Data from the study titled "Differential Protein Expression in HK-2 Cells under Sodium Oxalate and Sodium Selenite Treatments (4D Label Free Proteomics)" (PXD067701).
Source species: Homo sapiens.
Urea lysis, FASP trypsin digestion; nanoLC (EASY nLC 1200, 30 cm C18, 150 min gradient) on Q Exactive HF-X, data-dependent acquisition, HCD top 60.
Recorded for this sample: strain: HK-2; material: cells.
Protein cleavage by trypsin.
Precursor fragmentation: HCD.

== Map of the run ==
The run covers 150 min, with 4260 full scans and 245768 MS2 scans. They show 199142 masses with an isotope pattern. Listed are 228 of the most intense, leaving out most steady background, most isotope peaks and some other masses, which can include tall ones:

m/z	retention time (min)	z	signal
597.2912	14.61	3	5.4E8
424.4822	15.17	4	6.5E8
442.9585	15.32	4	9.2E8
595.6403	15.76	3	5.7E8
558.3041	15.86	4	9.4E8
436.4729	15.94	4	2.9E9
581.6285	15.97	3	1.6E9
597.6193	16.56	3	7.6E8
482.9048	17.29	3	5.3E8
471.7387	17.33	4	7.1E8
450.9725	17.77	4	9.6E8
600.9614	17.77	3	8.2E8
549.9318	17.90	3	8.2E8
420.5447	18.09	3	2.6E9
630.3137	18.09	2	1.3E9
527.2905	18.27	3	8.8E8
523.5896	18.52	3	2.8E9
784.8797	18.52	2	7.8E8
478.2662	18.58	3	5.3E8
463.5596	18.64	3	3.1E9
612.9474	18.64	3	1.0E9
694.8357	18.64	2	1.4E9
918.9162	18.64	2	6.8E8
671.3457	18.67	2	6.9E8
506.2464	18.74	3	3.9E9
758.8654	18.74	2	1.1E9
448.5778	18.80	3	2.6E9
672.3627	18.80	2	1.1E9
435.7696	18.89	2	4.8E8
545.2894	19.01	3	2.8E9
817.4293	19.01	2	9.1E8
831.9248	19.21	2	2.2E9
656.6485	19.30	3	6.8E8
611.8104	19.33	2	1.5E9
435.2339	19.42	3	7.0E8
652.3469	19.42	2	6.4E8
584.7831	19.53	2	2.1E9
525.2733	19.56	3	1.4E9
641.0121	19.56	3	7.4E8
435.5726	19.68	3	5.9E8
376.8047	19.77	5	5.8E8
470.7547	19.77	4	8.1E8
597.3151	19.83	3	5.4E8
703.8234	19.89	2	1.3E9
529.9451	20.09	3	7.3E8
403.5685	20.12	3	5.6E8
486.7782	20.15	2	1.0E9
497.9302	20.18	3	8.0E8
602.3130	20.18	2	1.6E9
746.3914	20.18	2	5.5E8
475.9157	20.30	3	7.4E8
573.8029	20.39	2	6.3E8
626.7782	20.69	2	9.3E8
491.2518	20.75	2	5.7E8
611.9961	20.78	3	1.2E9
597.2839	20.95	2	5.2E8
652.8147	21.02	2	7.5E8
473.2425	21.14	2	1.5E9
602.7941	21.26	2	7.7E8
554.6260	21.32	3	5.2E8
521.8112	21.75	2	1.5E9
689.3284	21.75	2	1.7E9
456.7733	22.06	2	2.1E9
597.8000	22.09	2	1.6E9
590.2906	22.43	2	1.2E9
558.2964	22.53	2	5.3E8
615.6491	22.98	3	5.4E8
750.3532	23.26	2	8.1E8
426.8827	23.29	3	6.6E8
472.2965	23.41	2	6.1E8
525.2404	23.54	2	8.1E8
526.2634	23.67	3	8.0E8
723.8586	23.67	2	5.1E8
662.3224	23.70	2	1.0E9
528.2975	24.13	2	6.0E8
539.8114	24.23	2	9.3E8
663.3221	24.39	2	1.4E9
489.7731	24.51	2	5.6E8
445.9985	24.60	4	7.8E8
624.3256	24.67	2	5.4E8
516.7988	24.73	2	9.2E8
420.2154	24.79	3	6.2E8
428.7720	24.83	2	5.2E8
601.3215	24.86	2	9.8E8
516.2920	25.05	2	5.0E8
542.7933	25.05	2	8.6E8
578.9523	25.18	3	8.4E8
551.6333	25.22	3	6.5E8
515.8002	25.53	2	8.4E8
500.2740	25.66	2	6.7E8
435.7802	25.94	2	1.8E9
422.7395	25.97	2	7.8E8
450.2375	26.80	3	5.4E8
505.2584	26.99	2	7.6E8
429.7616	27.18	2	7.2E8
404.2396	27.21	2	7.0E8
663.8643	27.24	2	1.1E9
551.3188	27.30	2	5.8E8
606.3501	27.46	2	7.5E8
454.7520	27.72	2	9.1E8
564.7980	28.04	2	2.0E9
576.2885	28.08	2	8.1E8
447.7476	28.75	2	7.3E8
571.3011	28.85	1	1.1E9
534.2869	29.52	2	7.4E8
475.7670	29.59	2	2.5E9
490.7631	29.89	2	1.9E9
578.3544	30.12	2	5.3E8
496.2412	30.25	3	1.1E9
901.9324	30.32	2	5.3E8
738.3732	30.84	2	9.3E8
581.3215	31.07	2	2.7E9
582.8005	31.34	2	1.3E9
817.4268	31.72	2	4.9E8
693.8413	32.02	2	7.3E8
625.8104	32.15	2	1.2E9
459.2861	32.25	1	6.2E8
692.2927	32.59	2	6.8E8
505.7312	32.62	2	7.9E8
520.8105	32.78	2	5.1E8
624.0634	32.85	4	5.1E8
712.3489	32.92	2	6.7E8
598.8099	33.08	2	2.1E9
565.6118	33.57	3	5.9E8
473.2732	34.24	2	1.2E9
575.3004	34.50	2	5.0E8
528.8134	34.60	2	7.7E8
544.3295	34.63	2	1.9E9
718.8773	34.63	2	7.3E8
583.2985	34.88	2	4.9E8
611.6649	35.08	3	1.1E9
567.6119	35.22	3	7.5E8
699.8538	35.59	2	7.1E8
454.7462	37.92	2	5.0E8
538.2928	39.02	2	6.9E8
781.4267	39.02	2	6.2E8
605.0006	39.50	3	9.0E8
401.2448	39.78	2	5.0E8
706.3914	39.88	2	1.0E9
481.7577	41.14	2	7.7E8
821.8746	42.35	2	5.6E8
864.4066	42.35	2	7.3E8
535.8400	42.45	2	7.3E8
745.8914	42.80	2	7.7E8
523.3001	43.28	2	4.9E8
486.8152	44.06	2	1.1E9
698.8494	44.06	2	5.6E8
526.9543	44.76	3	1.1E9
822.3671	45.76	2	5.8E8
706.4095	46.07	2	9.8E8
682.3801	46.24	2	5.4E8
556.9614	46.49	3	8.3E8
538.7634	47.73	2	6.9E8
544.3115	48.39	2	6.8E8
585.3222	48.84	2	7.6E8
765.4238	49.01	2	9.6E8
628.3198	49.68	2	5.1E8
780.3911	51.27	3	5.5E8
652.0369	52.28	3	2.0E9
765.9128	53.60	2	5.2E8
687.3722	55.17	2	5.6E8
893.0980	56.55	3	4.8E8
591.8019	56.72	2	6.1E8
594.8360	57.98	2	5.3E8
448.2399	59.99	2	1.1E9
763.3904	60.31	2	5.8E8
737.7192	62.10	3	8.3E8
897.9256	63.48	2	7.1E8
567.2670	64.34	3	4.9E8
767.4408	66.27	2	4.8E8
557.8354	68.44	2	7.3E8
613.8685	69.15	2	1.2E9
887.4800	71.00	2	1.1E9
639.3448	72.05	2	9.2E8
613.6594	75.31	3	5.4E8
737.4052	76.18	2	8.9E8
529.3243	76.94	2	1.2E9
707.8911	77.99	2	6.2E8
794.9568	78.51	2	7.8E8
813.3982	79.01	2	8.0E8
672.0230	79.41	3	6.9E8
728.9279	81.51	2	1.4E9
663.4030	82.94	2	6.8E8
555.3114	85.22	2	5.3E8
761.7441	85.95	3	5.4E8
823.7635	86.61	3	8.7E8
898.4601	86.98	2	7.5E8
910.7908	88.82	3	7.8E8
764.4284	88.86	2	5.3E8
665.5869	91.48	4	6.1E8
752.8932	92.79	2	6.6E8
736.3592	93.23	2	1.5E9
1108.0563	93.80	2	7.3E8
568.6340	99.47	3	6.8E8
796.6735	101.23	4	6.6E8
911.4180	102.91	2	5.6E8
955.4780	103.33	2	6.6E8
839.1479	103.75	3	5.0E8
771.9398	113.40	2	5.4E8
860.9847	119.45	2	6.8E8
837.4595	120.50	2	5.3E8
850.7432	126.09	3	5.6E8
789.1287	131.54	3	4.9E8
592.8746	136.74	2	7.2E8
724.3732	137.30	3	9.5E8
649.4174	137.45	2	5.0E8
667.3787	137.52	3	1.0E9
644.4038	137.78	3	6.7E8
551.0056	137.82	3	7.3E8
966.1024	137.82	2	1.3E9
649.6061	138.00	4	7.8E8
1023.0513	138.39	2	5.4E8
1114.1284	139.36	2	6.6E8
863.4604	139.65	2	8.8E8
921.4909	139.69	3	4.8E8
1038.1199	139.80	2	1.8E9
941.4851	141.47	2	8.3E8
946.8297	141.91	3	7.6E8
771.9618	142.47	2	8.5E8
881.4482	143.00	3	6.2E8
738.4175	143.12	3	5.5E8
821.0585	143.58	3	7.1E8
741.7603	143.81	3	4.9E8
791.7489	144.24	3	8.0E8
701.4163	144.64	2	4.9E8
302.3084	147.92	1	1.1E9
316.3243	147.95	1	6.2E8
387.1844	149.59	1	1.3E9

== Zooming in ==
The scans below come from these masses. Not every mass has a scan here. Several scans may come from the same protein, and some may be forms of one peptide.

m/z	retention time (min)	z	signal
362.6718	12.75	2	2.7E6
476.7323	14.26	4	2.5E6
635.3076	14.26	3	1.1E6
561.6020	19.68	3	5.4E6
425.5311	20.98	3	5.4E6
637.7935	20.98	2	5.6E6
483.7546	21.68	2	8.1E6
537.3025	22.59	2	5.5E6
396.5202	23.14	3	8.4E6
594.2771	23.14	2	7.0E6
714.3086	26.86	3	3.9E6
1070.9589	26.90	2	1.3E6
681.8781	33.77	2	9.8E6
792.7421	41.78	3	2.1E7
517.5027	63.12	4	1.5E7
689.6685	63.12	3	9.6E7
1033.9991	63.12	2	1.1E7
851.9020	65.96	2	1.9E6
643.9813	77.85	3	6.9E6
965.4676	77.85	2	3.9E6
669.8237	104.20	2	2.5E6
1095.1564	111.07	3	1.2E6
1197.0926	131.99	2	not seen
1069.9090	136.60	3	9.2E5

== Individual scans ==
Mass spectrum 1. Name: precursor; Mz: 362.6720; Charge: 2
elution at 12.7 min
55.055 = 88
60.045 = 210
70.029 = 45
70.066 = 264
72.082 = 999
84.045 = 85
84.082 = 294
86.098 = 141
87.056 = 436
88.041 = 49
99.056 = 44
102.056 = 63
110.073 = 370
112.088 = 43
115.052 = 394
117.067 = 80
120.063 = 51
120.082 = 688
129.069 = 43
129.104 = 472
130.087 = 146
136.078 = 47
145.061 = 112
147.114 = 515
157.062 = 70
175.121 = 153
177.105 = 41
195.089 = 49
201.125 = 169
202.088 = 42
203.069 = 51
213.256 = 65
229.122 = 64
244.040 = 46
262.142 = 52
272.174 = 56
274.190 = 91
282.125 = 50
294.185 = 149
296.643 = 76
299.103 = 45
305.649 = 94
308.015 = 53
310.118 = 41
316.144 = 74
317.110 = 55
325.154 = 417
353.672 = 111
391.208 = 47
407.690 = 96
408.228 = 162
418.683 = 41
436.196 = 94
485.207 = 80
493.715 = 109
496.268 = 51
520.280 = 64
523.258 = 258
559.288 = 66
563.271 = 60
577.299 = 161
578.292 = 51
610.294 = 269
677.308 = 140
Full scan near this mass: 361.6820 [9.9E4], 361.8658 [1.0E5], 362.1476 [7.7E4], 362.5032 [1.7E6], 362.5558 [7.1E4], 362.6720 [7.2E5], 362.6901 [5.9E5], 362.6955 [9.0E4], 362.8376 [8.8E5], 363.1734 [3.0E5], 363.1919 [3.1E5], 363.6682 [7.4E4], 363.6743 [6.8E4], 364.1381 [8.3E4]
Assignments: Imm-S (60.045), Imm-K-17 (84.082), a2 (87.056), Imm-D (88.041), b2 (115.052), Imm-F (120.082), y1-18 (129.104), y1-17 (130.087), y1 (147.114), y2 (294.185), y5-18(2+) (296.643), b4-18 (299.103), y5(2+) (305.649), b4 (317.110), y6-18(2+) (325.154), y3 (408.228), y4 (523.258), y5 (610.294)
Rank 1: GGSDNFK, probability 0.98
From: Prostaglandin E synthase 3 (PTGES3, Q15185)

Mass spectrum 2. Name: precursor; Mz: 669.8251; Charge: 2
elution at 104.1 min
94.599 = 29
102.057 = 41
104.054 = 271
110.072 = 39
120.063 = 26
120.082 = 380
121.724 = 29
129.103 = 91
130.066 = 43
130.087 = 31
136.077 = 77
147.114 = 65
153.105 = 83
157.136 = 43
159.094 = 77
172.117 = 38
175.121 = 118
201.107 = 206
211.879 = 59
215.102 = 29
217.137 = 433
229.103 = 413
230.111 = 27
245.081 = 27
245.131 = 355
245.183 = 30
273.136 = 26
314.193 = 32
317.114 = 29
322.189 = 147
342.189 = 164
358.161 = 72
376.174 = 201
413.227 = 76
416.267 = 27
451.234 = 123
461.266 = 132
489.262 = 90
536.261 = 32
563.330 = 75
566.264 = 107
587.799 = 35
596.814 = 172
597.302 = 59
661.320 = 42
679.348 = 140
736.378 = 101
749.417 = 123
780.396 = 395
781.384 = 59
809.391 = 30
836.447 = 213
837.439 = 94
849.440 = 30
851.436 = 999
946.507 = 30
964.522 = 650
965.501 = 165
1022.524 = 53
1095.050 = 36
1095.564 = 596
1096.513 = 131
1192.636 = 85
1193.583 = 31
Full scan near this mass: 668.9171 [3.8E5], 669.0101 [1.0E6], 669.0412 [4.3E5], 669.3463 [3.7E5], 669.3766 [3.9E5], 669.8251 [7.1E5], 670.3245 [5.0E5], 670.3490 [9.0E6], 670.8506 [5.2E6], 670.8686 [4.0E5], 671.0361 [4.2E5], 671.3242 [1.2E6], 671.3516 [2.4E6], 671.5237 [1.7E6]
Assignments: Imm-F (120.082), Imm-W (159.094), y1 (175.121), b3 (317.114), y3 (416.267), y4 (563.330), parent-17(2+) (661.320), y5 (749.417), y6 (836.447), y7 (1022.524)
Rank 1: DSNWSWFQLR, probability 0.70; something else, probability 0.30
From: ADP-ribosylation factor GTPase-activating protein 3 (ARFGAP3, Q9NP61), if the peptide is right

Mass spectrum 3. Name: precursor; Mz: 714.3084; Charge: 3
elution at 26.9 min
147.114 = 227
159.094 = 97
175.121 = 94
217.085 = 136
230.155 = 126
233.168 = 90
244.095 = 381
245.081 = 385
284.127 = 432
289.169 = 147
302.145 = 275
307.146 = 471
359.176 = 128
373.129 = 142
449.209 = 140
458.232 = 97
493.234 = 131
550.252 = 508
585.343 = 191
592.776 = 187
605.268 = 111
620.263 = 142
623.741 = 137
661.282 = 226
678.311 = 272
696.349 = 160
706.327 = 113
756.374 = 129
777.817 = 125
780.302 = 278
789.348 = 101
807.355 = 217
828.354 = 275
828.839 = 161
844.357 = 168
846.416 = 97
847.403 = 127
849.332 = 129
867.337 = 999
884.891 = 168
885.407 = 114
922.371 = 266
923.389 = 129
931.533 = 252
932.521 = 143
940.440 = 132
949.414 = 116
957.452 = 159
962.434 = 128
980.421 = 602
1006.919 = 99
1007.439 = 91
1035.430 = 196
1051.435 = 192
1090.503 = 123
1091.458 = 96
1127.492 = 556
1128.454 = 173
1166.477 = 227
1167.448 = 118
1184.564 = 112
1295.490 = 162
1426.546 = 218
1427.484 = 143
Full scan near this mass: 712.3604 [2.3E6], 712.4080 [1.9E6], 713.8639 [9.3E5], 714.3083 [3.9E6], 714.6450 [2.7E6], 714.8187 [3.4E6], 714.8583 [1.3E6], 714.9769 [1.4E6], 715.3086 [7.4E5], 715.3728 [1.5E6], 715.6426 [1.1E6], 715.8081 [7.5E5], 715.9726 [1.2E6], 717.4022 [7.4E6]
Assignments: y1 (147.114), Imm-W (159.094), b3 (244.095), y2 (307.146), b4 (373.129), y3 (493.234), y4 (550.252), y5-17 (661.282), y5 (678.311), y12(2+) (777.817), y6-18 (789.348), y6 (807.355), y13(2+) (828.354), b8 (846.416), y14(2+) (884.891), y7 (922.371), y15(2+) (949.414), b9-18 (957.452), y16(2+) (1006.919), y17(2+) (1035.430), y8 (1051.435), b10 (1090.503), y9 (1166.477), y10 (1295.490), y11 (1426.546)
Rank 1: AGDELTKMEDEDEQGWC(+57.02)K, probability 0.99
From: Protein kinase C and casein kinase substrate in neurons protein 2 (PACSIN2, Q9UNF0)

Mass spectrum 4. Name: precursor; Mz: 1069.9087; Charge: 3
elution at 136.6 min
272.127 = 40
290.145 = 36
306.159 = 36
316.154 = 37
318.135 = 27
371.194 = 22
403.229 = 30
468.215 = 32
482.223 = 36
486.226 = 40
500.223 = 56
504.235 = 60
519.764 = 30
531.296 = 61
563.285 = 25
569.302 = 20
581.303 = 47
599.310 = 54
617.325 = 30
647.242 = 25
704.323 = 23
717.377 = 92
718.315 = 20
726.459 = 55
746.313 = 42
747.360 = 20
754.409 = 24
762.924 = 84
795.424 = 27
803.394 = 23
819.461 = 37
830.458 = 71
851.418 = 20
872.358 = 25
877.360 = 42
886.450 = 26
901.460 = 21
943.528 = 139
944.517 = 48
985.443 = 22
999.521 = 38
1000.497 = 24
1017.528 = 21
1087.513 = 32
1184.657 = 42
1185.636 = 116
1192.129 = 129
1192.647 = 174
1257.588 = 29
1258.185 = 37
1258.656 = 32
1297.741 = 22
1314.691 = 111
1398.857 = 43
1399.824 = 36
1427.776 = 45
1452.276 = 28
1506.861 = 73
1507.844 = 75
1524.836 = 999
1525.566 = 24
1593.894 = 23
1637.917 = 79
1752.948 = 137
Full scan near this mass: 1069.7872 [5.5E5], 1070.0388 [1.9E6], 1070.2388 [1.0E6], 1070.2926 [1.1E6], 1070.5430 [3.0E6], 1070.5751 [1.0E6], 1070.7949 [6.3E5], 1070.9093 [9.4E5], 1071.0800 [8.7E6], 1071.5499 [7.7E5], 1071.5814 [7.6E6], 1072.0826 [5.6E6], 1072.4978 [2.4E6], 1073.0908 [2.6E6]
Assignments: y2 (290.145), b3 (306.159), y3 (403.229), b10(2+) (519.764), b11(2+) (569.302), b12-17(2+) (617.325), y6 (726.459), b16(2+) (851.418), b9 (901.460), y13 (1506.861), y14 (1593.894)
Rank 1: PAHPEAVQAHVLGC(+57.02)FSPAEQELLPLLLDR, probability 0.90
From: Peptidyl-tRNA hydrolase (PTRH1, Q86Y79)

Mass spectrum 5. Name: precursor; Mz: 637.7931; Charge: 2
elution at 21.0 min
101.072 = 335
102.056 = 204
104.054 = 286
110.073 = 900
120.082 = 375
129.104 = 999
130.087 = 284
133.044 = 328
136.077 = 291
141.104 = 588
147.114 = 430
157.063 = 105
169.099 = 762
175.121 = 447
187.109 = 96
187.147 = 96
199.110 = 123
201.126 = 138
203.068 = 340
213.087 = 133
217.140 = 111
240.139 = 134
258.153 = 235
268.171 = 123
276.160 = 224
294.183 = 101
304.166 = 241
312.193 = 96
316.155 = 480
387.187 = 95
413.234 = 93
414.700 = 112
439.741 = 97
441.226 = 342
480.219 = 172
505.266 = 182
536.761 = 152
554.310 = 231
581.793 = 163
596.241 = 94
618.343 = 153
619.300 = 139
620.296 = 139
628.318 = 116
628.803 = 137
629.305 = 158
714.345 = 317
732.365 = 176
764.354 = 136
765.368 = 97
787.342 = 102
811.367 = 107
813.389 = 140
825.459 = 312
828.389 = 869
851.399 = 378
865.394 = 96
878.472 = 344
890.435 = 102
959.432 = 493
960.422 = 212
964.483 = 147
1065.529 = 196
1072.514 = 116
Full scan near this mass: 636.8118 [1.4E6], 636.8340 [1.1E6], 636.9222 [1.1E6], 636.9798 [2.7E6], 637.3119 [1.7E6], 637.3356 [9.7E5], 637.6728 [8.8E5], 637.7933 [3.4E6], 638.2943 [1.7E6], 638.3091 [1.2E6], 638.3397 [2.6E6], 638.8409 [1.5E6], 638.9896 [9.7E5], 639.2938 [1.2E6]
Assignments: Imm-E (102.056), Imm-M (104.054), Imm-H (110.073), Imm-C(cam) (133.044), y1 (175.121), b2 (203.068), y2 (304.166), b3 (316.155), y6(2+) (414.700), y3 (441.226), y7(2+) (480.219), y8(2+) (536.761), y4 (554.310), y5 (714.345), y6-17 (811.367), y6 (828.389), y7 (959.432), y8 (1072.514)
Rank 1: SDLMNC(+57.02)LHER, probability 0.99
From: Protein kinase C and casein kinase substrate in neurons protein 2 (PACSIN2, Q9UNF0)

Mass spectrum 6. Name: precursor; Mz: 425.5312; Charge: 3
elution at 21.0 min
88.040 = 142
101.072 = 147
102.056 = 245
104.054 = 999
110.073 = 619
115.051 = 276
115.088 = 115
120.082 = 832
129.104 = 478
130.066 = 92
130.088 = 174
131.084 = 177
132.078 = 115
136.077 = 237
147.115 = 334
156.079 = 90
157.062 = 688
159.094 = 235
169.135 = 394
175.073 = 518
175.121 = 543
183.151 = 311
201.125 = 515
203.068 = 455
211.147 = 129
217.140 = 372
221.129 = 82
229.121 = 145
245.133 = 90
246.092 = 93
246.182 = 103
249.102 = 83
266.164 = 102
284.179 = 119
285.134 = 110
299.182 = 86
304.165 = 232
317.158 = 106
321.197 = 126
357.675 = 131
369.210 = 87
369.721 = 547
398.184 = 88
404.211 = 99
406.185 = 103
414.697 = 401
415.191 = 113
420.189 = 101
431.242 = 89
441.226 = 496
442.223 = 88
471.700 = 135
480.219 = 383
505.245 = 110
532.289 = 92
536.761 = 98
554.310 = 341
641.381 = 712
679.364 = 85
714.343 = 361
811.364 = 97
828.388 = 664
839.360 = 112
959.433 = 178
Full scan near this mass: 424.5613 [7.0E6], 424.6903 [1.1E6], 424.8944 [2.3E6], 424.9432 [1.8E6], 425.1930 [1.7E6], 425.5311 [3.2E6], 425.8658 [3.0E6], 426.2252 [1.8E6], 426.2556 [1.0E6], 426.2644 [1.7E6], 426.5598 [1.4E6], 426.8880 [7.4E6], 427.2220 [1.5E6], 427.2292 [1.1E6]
Same neutral mass as scan 5, in a different charge state and at about the same time. Recurring here: scan 5's y3, y4, y5, y6, y6(2+), y7, y7(2+) and y8(2+).
Assignments: Imm-D (88.040), Imm-E (102.056), Imm-M (104.054), Imm-H (110.073), a2 (175.073), y1 (175.121), internal-DL-28 (201.125), b2 (203.068), internal-LM-28 (217.140), internal-DL (229.121), internal-LM (245.133), internal-MN (246.092), y2 (304.165), y5(2+) (357.675), y6-17(2+) (406.185), y6(2+) (414.697), y3 (441.226), y7-17(2+) (471.700), y7(2+) (480.219), y8(2+) (536.761), y4 (554.310), y5 (714.343), y6-17 (811.364), y6 (828.388), y7 (959.433)
Rank 1: SDLMNC(+57.02)LHER, probability 0.99
From: Protein kinase C and casein kinase substrate in neurons protein 2 (PACSIN2, Q9UNF0)

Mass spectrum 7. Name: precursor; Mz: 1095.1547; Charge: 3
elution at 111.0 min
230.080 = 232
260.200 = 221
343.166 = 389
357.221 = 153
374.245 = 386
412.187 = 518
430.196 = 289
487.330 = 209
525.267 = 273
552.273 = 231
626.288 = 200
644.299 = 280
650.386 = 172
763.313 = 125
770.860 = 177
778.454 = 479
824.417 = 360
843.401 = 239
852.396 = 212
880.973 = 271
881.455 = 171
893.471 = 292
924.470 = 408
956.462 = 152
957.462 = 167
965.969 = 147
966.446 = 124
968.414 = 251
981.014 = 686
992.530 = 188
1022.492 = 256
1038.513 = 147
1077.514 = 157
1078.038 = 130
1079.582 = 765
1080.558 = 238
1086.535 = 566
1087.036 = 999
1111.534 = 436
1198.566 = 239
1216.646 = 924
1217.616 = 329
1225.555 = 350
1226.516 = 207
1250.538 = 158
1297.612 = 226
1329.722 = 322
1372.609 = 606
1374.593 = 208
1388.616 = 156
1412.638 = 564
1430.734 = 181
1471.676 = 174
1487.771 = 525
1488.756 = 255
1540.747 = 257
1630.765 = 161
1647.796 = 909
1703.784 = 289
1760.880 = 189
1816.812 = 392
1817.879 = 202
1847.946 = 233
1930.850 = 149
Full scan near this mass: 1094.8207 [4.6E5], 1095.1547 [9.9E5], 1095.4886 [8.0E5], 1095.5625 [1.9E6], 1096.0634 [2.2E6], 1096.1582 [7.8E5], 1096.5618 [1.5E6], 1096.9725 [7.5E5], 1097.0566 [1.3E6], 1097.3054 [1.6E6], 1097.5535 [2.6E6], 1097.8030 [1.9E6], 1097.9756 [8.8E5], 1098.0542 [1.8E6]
Assignments: y4 (552.273), b6-18 (626.288), b6 (644.299), b8-17 (852.396), y10 (1372.609), b12-18 (1388.616), y11 (1471.676)
Rank 1: ELDQGTPQYMENM(+15.99)EQVFEQC(+57.02)QQFEEK via the M+2 peak, probability 0.30; ELDQGTPQYM(+15.99)ENMEQVFEQC(+57.02)QQFEEK via the M+2 peak, probability 0.30; something else, probability 0.40
Same sequence; the site is what is uncertain.
From: Protein kinase C and casein kinase substrate in neurons protein 2 (PACSIN2, Q9UNF0), if the peptide is right

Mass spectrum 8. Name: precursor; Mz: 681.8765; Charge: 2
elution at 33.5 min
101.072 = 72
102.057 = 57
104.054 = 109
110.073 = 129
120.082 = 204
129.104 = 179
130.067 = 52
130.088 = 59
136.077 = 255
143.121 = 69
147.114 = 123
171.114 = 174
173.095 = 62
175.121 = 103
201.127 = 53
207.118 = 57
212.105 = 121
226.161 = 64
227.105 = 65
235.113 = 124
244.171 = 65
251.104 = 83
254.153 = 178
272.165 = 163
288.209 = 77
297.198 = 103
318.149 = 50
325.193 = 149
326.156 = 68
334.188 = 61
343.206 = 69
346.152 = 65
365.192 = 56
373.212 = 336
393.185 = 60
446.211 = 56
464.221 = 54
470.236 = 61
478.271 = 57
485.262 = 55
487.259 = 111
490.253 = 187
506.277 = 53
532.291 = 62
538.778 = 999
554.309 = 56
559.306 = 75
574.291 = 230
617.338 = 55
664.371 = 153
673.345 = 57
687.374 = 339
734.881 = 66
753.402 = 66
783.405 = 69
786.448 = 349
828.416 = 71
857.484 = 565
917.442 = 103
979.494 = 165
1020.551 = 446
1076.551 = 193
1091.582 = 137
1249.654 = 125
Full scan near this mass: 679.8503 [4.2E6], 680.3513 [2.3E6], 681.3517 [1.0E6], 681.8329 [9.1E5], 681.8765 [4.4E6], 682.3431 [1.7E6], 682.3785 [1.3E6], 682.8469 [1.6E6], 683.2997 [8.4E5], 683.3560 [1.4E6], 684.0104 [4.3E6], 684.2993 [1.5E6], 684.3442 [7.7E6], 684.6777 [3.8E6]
Assignments: Imm-E (102.057), y1-18 (129.104), y1-17 (130.088), Imm-Y (136.077), a2 (143.121), y1 (147.114), b2 (171.114), internal-TA (173.095), internal-LS (201.127), internal-NP (212.105), internal-PE (227.105), a3 (244.171), b3-18 (254.153), b3 (272.165), b4-18 (325.193), b4 (343.206), y3 (373.212), y4-17 (470.236), a5 (478.271), y4 (487.259), b5 (506.277), y5 (574.291), y6 (687.374), y7 (786.448), y8 (857.484), y9 (1020.551), y10 (1091.582), y12 (1249.654)
Rank 1: IGTAYAVLSNPEK, probability 0.99
From: DnaJ homolog subfamily B member 12 (DNAJB12, Q9NXW2)

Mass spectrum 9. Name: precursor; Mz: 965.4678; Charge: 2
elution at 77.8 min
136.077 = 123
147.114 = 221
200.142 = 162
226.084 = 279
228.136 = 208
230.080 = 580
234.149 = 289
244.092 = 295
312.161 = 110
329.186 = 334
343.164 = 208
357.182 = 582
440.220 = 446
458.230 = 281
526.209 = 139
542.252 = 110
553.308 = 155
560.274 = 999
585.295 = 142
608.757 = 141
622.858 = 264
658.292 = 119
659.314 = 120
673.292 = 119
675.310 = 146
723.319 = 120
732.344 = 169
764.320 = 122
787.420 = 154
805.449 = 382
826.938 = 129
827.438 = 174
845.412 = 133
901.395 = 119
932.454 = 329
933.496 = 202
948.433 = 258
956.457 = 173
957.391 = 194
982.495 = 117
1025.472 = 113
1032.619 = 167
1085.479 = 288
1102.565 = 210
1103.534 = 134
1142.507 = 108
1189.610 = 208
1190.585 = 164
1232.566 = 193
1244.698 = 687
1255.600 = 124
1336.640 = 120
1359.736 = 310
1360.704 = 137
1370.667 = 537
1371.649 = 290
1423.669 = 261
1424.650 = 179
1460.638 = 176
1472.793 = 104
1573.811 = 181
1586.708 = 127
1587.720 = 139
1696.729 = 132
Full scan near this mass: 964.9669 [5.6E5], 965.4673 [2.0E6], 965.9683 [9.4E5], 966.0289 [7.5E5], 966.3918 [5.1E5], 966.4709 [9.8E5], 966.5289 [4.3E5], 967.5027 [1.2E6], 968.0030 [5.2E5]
Assignments: y1 (147.114), a2 (200.142), b2 (228.136), y2 (234.149), a3 (329.186), b3 (357.182), internal-IDPN (440.220), internal-HC(+57.02)ID (526.209), y5-18 (542.252), y5 (560.274), b5 (585.295), y6 (675.310), b7-18 (827.438), y8 (948.433), parent-18(2+) (956.457), b8 (982.495), y9 (1085.479), b9 (1142.507), y10 (1232.566), b10 (1255.600), b11 (1370.667), y12 (1460.638)
Rank 1: LNEIDLFHC(+57.02)IDPNDSK, probability 0.99
From: Prostaglandin E synthase 3 (PTGES3, Q15185)

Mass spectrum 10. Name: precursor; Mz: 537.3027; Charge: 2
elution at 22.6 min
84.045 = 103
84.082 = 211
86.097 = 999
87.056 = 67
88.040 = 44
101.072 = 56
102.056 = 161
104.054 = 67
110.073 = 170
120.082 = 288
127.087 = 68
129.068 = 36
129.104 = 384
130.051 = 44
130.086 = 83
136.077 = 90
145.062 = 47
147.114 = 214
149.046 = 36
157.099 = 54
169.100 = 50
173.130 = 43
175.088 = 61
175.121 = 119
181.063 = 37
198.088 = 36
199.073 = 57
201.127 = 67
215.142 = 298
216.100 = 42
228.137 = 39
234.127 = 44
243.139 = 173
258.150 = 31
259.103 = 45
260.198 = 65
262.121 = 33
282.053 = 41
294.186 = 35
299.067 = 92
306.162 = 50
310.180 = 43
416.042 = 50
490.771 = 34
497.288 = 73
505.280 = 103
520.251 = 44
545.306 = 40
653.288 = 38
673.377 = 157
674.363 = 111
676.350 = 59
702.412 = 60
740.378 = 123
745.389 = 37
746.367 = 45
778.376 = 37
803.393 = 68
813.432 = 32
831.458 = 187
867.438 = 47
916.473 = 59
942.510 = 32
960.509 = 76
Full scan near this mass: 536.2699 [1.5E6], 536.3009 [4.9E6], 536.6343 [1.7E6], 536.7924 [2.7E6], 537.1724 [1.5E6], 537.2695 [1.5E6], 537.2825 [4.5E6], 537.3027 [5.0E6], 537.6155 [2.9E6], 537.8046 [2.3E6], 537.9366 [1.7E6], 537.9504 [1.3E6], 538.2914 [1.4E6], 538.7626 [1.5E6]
Assignments: Imm-E-18 (84.045), Imm-K-17 (84.082), Imm-L/I (86.097), Imm-N (87.056), Imm-E (102.056), y1-18 (129.104), y1-17 (130.086), y1 (147.114), a2 (215.142), b2 (243.139), y2 (260.198), y6 (702.412), y7-18 (813.432), y7 (831.458), y8-18 (942.510), y8 (960.509)
Rank 1: LEENTNILK, probability 0.75; IEELNQSLK, probability 0.15; LEEIEAKNK, probability 0.05
The evidence is split between these peptides.
From: Tropomodulin-3 (TMOD3, Q9NYL9), if the peptide is right

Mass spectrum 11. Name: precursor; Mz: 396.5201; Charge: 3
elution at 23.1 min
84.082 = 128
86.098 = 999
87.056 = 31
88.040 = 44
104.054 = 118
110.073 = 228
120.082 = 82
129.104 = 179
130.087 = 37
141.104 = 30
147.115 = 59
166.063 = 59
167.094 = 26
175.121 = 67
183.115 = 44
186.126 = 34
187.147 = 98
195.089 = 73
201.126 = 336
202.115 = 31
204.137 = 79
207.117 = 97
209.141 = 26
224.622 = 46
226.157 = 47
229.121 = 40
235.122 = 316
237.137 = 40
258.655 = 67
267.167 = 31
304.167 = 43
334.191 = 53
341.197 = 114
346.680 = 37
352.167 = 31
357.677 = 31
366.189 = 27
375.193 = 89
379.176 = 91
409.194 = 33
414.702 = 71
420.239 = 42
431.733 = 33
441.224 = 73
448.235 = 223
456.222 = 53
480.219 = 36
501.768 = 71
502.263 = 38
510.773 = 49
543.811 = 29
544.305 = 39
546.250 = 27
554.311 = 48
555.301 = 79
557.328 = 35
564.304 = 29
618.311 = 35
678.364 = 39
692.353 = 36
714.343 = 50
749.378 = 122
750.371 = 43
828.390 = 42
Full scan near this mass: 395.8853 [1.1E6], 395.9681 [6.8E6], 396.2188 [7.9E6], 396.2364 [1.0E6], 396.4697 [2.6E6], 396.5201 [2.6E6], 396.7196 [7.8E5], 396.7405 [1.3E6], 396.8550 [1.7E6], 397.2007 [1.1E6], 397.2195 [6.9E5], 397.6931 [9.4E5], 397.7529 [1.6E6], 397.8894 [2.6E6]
Compared with scan 5, the neutral mass is about 87.03 Da lighter. Shared peaks include scan 5's y1, y2, y3, y4, y5, y6, y6(2+) and y7(2+). Shifted by that mass: that scan's b3 to 229.121 (b2 here).
Assignments: Imm-L/I (86.098), Imm-N (87.056), a1 (88.040), Imm-M (104.054), Imm-H (110.073), y1 (175.121), a2 (201.126), b2 (229.121), y2 (304.167), y5(2+) (357.677), y6(2+) (414.702), y3 (441.224), y7(2+) (480.219), y4 (554.311), y5 (714.343), y6 (828.390)
Rank 1: DLMNC(+57.02)LHER, probability 0.98
From: Protein kinase C and casein kinase substrate in neurons protein 2 (PACSIN2, Q9UNF0)

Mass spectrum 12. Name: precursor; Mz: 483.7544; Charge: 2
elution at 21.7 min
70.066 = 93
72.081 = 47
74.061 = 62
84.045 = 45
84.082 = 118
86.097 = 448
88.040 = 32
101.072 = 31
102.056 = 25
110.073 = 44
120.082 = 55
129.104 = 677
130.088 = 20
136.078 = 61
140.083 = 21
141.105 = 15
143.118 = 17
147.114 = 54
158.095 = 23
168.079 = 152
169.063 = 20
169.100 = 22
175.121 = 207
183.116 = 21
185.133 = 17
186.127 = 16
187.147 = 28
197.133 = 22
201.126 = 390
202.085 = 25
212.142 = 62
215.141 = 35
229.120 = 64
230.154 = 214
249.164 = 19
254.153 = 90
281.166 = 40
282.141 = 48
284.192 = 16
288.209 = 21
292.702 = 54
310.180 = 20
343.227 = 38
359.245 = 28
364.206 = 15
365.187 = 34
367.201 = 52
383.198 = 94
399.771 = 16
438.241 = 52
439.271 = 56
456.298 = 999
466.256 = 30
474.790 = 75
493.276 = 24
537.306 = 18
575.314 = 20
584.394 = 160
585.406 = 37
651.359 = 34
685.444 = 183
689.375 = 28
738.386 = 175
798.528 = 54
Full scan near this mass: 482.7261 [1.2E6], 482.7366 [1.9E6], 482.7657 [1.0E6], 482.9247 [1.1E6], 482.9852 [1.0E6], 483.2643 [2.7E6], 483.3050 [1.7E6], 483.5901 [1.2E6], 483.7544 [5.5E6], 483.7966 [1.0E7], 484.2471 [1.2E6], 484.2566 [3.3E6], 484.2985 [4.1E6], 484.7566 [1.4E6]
Assignments: Imm-V (72.081), Imm-K-17 (84.082), Imm-L/I (86.097), a1 (88.040), y1-18 (129.104), y1-17 (130.088), Imm-Y (136.078), y1 (147.114), a2 (201.126), b2 (229.120), y2 (310.180), y3 (367.201), y4 (438.241), y5 (537.306), y6 (651.359), y7 (738.386)
Rank 1: DLSNVAGYK, probability 0.95
From: Protein kinase C and casein kinase substrate in neurons protein 2 (PACSIN2, Q9UNF0)

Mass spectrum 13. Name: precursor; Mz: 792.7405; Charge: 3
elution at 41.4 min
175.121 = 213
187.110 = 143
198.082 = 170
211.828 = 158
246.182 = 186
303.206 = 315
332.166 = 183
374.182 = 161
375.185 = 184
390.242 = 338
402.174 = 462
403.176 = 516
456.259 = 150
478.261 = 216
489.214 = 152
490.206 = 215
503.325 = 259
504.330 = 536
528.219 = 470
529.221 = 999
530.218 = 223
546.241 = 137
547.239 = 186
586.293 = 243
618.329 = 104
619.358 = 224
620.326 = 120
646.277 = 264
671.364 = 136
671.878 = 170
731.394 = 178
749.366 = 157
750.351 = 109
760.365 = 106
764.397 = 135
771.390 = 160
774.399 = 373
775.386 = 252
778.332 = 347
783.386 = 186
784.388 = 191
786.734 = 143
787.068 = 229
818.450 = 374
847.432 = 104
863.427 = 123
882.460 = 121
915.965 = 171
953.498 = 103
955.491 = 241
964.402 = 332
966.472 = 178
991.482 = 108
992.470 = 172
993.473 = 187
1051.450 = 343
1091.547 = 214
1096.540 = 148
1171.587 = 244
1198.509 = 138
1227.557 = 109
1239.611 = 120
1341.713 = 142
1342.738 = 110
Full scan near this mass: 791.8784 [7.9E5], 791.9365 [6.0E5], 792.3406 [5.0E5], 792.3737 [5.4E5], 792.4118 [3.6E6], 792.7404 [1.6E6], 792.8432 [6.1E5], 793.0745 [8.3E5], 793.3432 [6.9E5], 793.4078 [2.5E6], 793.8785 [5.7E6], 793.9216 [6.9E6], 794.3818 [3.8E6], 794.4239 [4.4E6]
Assignments: y1 (175.121), b3 (332.166), y8(2+) (478.261), b10(2+) (586.293), y6 (731.394), y13-18(2+) (774.399), y13(2+) (783.386), parent-18(3+) (786.734), parent-17(3+) (787.068), y7 (818.450), y14(2+) (847.432), y15(2+) (915.965), y8 (955.491), y16(2+) (966.472), y18(2+) (1096.540), b10 (1171.587)
Rank 1: SPFLTHQVFNSYHSETNIVR, probability 0.99
From: Glycine dehydrogenase (decarboxylating), mitochondrial (GLDC, P23378)

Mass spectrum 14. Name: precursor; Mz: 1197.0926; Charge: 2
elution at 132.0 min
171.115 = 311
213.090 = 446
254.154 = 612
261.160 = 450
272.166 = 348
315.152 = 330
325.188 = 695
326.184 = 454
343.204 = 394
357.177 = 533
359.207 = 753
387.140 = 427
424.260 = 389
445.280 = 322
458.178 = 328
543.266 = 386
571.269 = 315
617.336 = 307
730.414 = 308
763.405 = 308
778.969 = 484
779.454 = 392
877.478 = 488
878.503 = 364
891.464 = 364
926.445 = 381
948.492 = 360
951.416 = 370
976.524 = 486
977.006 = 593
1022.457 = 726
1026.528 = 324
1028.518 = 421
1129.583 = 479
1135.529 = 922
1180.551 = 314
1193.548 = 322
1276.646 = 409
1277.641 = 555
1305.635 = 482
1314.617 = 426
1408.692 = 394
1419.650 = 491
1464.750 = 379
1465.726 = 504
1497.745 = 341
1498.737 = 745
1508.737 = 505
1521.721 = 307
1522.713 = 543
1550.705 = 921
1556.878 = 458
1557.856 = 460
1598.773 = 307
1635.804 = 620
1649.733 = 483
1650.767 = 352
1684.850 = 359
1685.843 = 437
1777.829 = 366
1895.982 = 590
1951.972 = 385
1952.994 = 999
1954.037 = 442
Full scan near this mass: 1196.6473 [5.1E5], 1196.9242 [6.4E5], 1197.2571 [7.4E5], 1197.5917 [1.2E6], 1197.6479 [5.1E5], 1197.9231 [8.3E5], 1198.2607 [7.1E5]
Assignments: y3 (359.207), b5 (543.266), y6 (763.405), y7 (891.464), y8 (1028.518), y9 (1129.583), y10 (1276.646), y10 M+1 (1277.641), y12 (1521.721), y12 M+1 (1522.713)
Rank 1: AGWLDSELNMFTHQYLQPSR, probability 0.90
From: Mitofusin-2 (MFN2, O95140)

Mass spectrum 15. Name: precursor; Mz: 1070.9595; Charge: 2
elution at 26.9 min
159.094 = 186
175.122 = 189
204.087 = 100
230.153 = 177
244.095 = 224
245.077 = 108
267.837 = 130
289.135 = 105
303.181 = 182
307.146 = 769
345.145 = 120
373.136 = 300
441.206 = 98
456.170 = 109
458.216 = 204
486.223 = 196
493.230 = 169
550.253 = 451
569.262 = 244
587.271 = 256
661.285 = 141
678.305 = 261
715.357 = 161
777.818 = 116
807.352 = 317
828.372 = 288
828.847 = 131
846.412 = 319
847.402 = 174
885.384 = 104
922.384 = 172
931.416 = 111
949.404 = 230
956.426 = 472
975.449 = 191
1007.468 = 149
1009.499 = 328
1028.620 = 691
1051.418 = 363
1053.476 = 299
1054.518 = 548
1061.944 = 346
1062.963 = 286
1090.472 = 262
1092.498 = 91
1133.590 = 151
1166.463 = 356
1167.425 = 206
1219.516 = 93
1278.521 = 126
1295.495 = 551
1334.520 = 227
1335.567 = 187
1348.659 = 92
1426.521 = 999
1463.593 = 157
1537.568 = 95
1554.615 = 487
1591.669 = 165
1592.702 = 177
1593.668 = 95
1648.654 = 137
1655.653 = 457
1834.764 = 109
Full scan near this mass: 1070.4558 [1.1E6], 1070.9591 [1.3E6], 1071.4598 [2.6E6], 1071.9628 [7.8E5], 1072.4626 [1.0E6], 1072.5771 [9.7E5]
Same neutral mass as scan 3, at another charge and at about the same time. The peaks in common include that scan's y6, y7, y8, y9, y10, y11, y12(2+) and y15(2+).
Assignments: Imm-W (159.094), internal-TK (230.153), b3 (244.095), internal-DE (245.077), y2-18 (289.135), y2 (307.146), a4 (345.145), b4 (373.136), b5 (486.223), y3 (493.230), y4 (550.253), b6-18 (569.262), b6 (587.271), y5-17 (661.285), y5 (678.305), b7 (715.357), y12(2+) (777.818), y6 (807.352), b8 (846.412), y7 (922.384), y15(2+) (949.404), b9 (975.449), y8 (1051.418), parent-18(2+) (1061.944), b10 (1090.472), y9 (1166.463), b11 (1219.516), y10 (1295.495), b12 (1334.520), y11 (1426.521), b13 (1463.593), y12-17 (1537.568), y12 (1554.615), b14 (1591.669), b15 (1648.654), y13 (1655.653), b16 (1834.764)
Rank 1: AGDELTKMEDEDEQGWC(+57.02)K, probability 0.99
From: Protein kinase C and casein kinase substrate in neurons protein 2 (PACSIN2, Q9UNF0)

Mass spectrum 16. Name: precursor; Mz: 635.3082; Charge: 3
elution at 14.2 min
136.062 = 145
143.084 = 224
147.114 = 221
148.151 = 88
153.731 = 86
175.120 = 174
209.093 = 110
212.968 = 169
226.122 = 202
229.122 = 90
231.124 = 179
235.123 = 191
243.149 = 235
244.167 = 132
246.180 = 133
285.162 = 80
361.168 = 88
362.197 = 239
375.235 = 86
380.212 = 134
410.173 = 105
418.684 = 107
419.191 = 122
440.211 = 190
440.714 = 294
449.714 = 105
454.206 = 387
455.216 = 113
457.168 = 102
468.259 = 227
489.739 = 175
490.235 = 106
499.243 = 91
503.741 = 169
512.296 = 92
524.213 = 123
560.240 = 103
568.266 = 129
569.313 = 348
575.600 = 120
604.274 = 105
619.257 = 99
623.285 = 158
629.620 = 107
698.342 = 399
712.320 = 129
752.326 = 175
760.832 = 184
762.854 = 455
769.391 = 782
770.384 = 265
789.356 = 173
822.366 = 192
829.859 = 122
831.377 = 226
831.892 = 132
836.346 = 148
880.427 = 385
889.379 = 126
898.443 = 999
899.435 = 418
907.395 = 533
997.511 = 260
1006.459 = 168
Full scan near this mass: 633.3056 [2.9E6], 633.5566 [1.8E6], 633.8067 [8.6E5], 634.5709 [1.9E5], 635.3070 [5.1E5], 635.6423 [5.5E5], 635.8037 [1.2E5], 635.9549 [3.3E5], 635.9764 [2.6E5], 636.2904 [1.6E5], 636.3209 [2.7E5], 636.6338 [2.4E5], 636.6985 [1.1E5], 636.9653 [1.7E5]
Assignments: y1 (147.114), b2-17 (226.122), internal-VE (229.122), b2 (243.149), y2 (246.180), y5(2+) (285.162), b6(2+) (361.168), b3-18 (362.197), b3 (380.212), b7-17(2+) (410.173), b7(2+) (418.684), y8-18(2+) (440.714), y8(2+) (449.714), b8(2+) (454.206), y9(2+) (499.243), b9(2+) (503.741), y4 (512.296), b10(2+) (568.266), y5 (569.313), parent-17(3+) (629.620), y6 (698.342), y14(2+) (762.854), y7 (769.391), y15-18(2+) (822.366), b15(2+) (829.859), y15(2+) (831.377), b7 (836.346), y8-18 (880.427), b8-18 (889.379), y8 (898.443), b8 (907.395), y9 (997.511), b9 (1006.459)
Rank 1: NKHPDEDAVEAEGHEVK, probability 0.99
From: Serine/threonine-protein phosphatase 4 regulatory subunit 2 (PPP4R2, Q9NY27)

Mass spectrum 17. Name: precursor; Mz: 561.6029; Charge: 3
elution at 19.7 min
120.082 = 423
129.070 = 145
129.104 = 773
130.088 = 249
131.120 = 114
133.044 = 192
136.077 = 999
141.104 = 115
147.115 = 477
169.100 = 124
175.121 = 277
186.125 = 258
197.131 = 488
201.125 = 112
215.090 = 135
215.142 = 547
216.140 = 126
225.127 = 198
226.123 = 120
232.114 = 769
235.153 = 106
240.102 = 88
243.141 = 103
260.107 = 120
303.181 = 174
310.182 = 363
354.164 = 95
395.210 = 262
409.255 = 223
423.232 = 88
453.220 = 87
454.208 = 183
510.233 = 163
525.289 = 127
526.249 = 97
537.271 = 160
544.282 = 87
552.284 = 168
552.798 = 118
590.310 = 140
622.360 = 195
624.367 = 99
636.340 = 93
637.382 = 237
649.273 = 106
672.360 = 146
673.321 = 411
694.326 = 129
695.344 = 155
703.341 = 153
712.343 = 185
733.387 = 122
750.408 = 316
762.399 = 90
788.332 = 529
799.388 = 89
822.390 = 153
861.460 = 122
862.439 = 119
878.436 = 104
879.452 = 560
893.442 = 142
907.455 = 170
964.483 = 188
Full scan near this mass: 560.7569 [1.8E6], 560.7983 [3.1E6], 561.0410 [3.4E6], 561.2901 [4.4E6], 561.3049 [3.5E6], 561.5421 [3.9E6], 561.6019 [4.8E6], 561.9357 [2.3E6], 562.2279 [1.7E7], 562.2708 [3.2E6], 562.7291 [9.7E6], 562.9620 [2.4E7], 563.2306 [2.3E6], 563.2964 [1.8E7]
Assignments: Imm-F (120.082), y1-18 (129.104), y1-17 (130.088), a1 (133.044), y1 (147.115), a2 (232.114), b2 (260.107), y3 (423.232), y4 (537.271), y10(2+) (590.310), y5 (636.340), y12-18(2+) (703.341), y12(2+) (712.343), y8 (964.483)
Rank 1: C(+57.02)VEDSKDVNVNFEK, probability 0.99
From: Prostaglandin E synthase 3 (PTGES3, Q15185)

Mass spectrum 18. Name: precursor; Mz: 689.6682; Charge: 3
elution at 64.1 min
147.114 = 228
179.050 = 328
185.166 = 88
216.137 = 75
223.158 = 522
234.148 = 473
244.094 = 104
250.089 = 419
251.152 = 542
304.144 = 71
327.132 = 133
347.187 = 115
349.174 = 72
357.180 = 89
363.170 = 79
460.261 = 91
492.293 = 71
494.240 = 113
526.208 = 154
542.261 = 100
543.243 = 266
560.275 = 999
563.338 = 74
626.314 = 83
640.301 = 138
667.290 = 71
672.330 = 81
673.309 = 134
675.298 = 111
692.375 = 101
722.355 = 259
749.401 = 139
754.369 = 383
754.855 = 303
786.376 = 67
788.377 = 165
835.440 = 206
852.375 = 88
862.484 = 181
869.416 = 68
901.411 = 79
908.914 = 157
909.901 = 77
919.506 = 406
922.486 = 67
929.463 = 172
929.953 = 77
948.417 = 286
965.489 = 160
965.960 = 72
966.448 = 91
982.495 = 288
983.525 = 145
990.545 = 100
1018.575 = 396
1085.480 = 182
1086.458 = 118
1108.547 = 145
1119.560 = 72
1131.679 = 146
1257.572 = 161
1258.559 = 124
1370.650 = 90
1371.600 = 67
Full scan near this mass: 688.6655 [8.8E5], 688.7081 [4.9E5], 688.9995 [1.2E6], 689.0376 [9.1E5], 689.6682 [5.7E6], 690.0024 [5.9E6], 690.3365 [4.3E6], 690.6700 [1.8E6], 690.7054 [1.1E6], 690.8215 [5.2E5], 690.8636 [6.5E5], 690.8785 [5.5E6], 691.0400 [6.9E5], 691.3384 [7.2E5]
Against scan 9, the neutral mass is about 137.06 Da heavier. Recurring here: that scan's y1, y2, y5, y6, y8 and y9. Shifted by that mass: scan 9's b3 to 494.240 (b4 here), b5 to 722.355 (b6 here), b8 to 1119.560 (b9 here).
Assignments: y1 (147.114), y2-18 (216.137), a2 (223.158), y2 (234.148), internal-NE (244.094), b2 (251.152), internal-DPN (327.132), b3-18 (347.187), y3 (349.174), internal-LNE (357.180), b4 (494.240), internal-HC(+57.02)ID (526.208), y5-18 (542.261), y9(2+) (543.243), y5 (560.275), b10(2+) (640.301), y11(2+) (673.309), y6 (675.298), b6 (722.355), b12(2+) (754.369), y7 (788.377), b7 (835.440), y15(2+) (908.914), y8 (948.417), b8-17 (965.489), b8 (982.495), y9 (1085.480), b9 (1119.560)
Rank 1: HLNEIDLFHC(+57.02)IDPNDSK, probability 0.99
From: Prostaglandin E synthase 3 (PTGES3, Q15185)

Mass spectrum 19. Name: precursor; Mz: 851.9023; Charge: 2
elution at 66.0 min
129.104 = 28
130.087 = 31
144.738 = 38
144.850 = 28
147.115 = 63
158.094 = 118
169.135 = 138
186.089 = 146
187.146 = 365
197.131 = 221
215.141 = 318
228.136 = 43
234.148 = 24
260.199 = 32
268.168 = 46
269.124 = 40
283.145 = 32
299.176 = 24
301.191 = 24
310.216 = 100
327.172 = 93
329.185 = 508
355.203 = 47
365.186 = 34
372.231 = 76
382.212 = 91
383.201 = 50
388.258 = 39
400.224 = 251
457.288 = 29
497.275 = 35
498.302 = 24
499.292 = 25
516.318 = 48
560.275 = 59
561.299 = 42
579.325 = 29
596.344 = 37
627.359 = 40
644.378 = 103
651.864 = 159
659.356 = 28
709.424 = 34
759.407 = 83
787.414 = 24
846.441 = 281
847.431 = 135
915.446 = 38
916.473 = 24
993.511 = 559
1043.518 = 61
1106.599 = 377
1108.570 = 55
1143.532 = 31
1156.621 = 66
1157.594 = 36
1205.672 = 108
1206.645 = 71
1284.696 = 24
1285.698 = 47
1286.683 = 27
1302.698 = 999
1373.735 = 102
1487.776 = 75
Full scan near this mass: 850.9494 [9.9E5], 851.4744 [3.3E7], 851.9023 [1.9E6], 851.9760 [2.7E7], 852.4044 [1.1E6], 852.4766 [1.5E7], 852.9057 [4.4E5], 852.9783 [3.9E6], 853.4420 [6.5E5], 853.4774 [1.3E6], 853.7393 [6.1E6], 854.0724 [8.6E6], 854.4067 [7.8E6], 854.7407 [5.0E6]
Assignments: none
Rank 1: no peptide assigned

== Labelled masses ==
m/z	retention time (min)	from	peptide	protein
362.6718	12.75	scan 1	GGSDNFK	PTGES3
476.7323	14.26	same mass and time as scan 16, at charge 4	NKHPDEDAVEAEGHEVK	PPP4R2
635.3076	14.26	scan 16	NKHPDEDAVEAEGHEVK	PPP4R2
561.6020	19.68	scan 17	C(+57.02)VEDSKDVNVNFEK	PTGES3
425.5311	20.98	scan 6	SDLMNC(+57.02)LHER	PACSIN2
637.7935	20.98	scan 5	SDLMNC(+57.02)LHER	PACSIN2
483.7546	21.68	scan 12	DLSNVAGYK	PACSIN2
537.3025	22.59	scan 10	LEENTNILK (uncertain)	TMOD3, if the peptide is right
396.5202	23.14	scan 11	DLMNC(+57.02)LHER	PACSIN2
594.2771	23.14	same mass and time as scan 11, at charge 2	DLMNC(+57.02)LHER	PACSIN2
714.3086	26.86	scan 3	AGDELTKMEDEDEQGWC(+57.02)K	PACSIN2
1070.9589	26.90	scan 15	AGDELTKMEDEDEQGWC(+57.02)K	PACSIN2
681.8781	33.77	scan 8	IGTAYAVLSNPEK	DNAJB12
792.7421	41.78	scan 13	SPFLTHQVFNSYHSETNIVR	GLDC
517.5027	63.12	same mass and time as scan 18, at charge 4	HLNEIDLFHC(+57.02)IDPNDSK	PTGES3
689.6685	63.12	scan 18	HLNEIDLFHC(+57.02)IDPNDSK	PTGES3
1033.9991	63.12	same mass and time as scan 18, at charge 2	HLNEIDLFHC(+57.02)IDPNDSK	PTGES3
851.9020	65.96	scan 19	unassigned	-
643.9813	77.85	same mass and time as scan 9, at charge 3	LNEIDLFHC(+57.02)IDPNDSK	PTGES3
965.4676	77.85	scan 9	LNEIDLFHC(+57.02)IDPNDSK	PTGES3
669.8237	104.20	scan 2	DSNWSWFQLR (uncertain)	ARFGAP3, if the peptide is right
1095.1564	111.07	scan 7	ELDQGTPQYMENM(+15.99)EQVFEQC(+57.02)QQFEEK via the M+2 peak (only a guess)	PACSIN2, if the peptide is right
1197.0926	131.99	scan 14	AGWLDSELNMFTHQYLQPSR	MFN2
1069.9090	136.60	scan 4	PAHPEAVQAHVLGC(+57.02)FSPAEQELLPLLLDR	PTRH1

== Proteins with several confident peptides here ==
- Scans 1, 9, 17 and 18: 4 peptides of Prostaglandin E synthase 3 (PTGES3, Q15185). These scans cover residues 20-33 and 42-65 of its 160 residues.
- Scans 3, 5, 6, 11, 12 and 15: 4 peptides of Protein kinase C and casein kinase substrate in neurons protein 2 (PACSIN2, Q9UNF0). These scans cover residues 39-48, 256-264 and 449-466 of its 486 residues. Scan 7 may belong here too.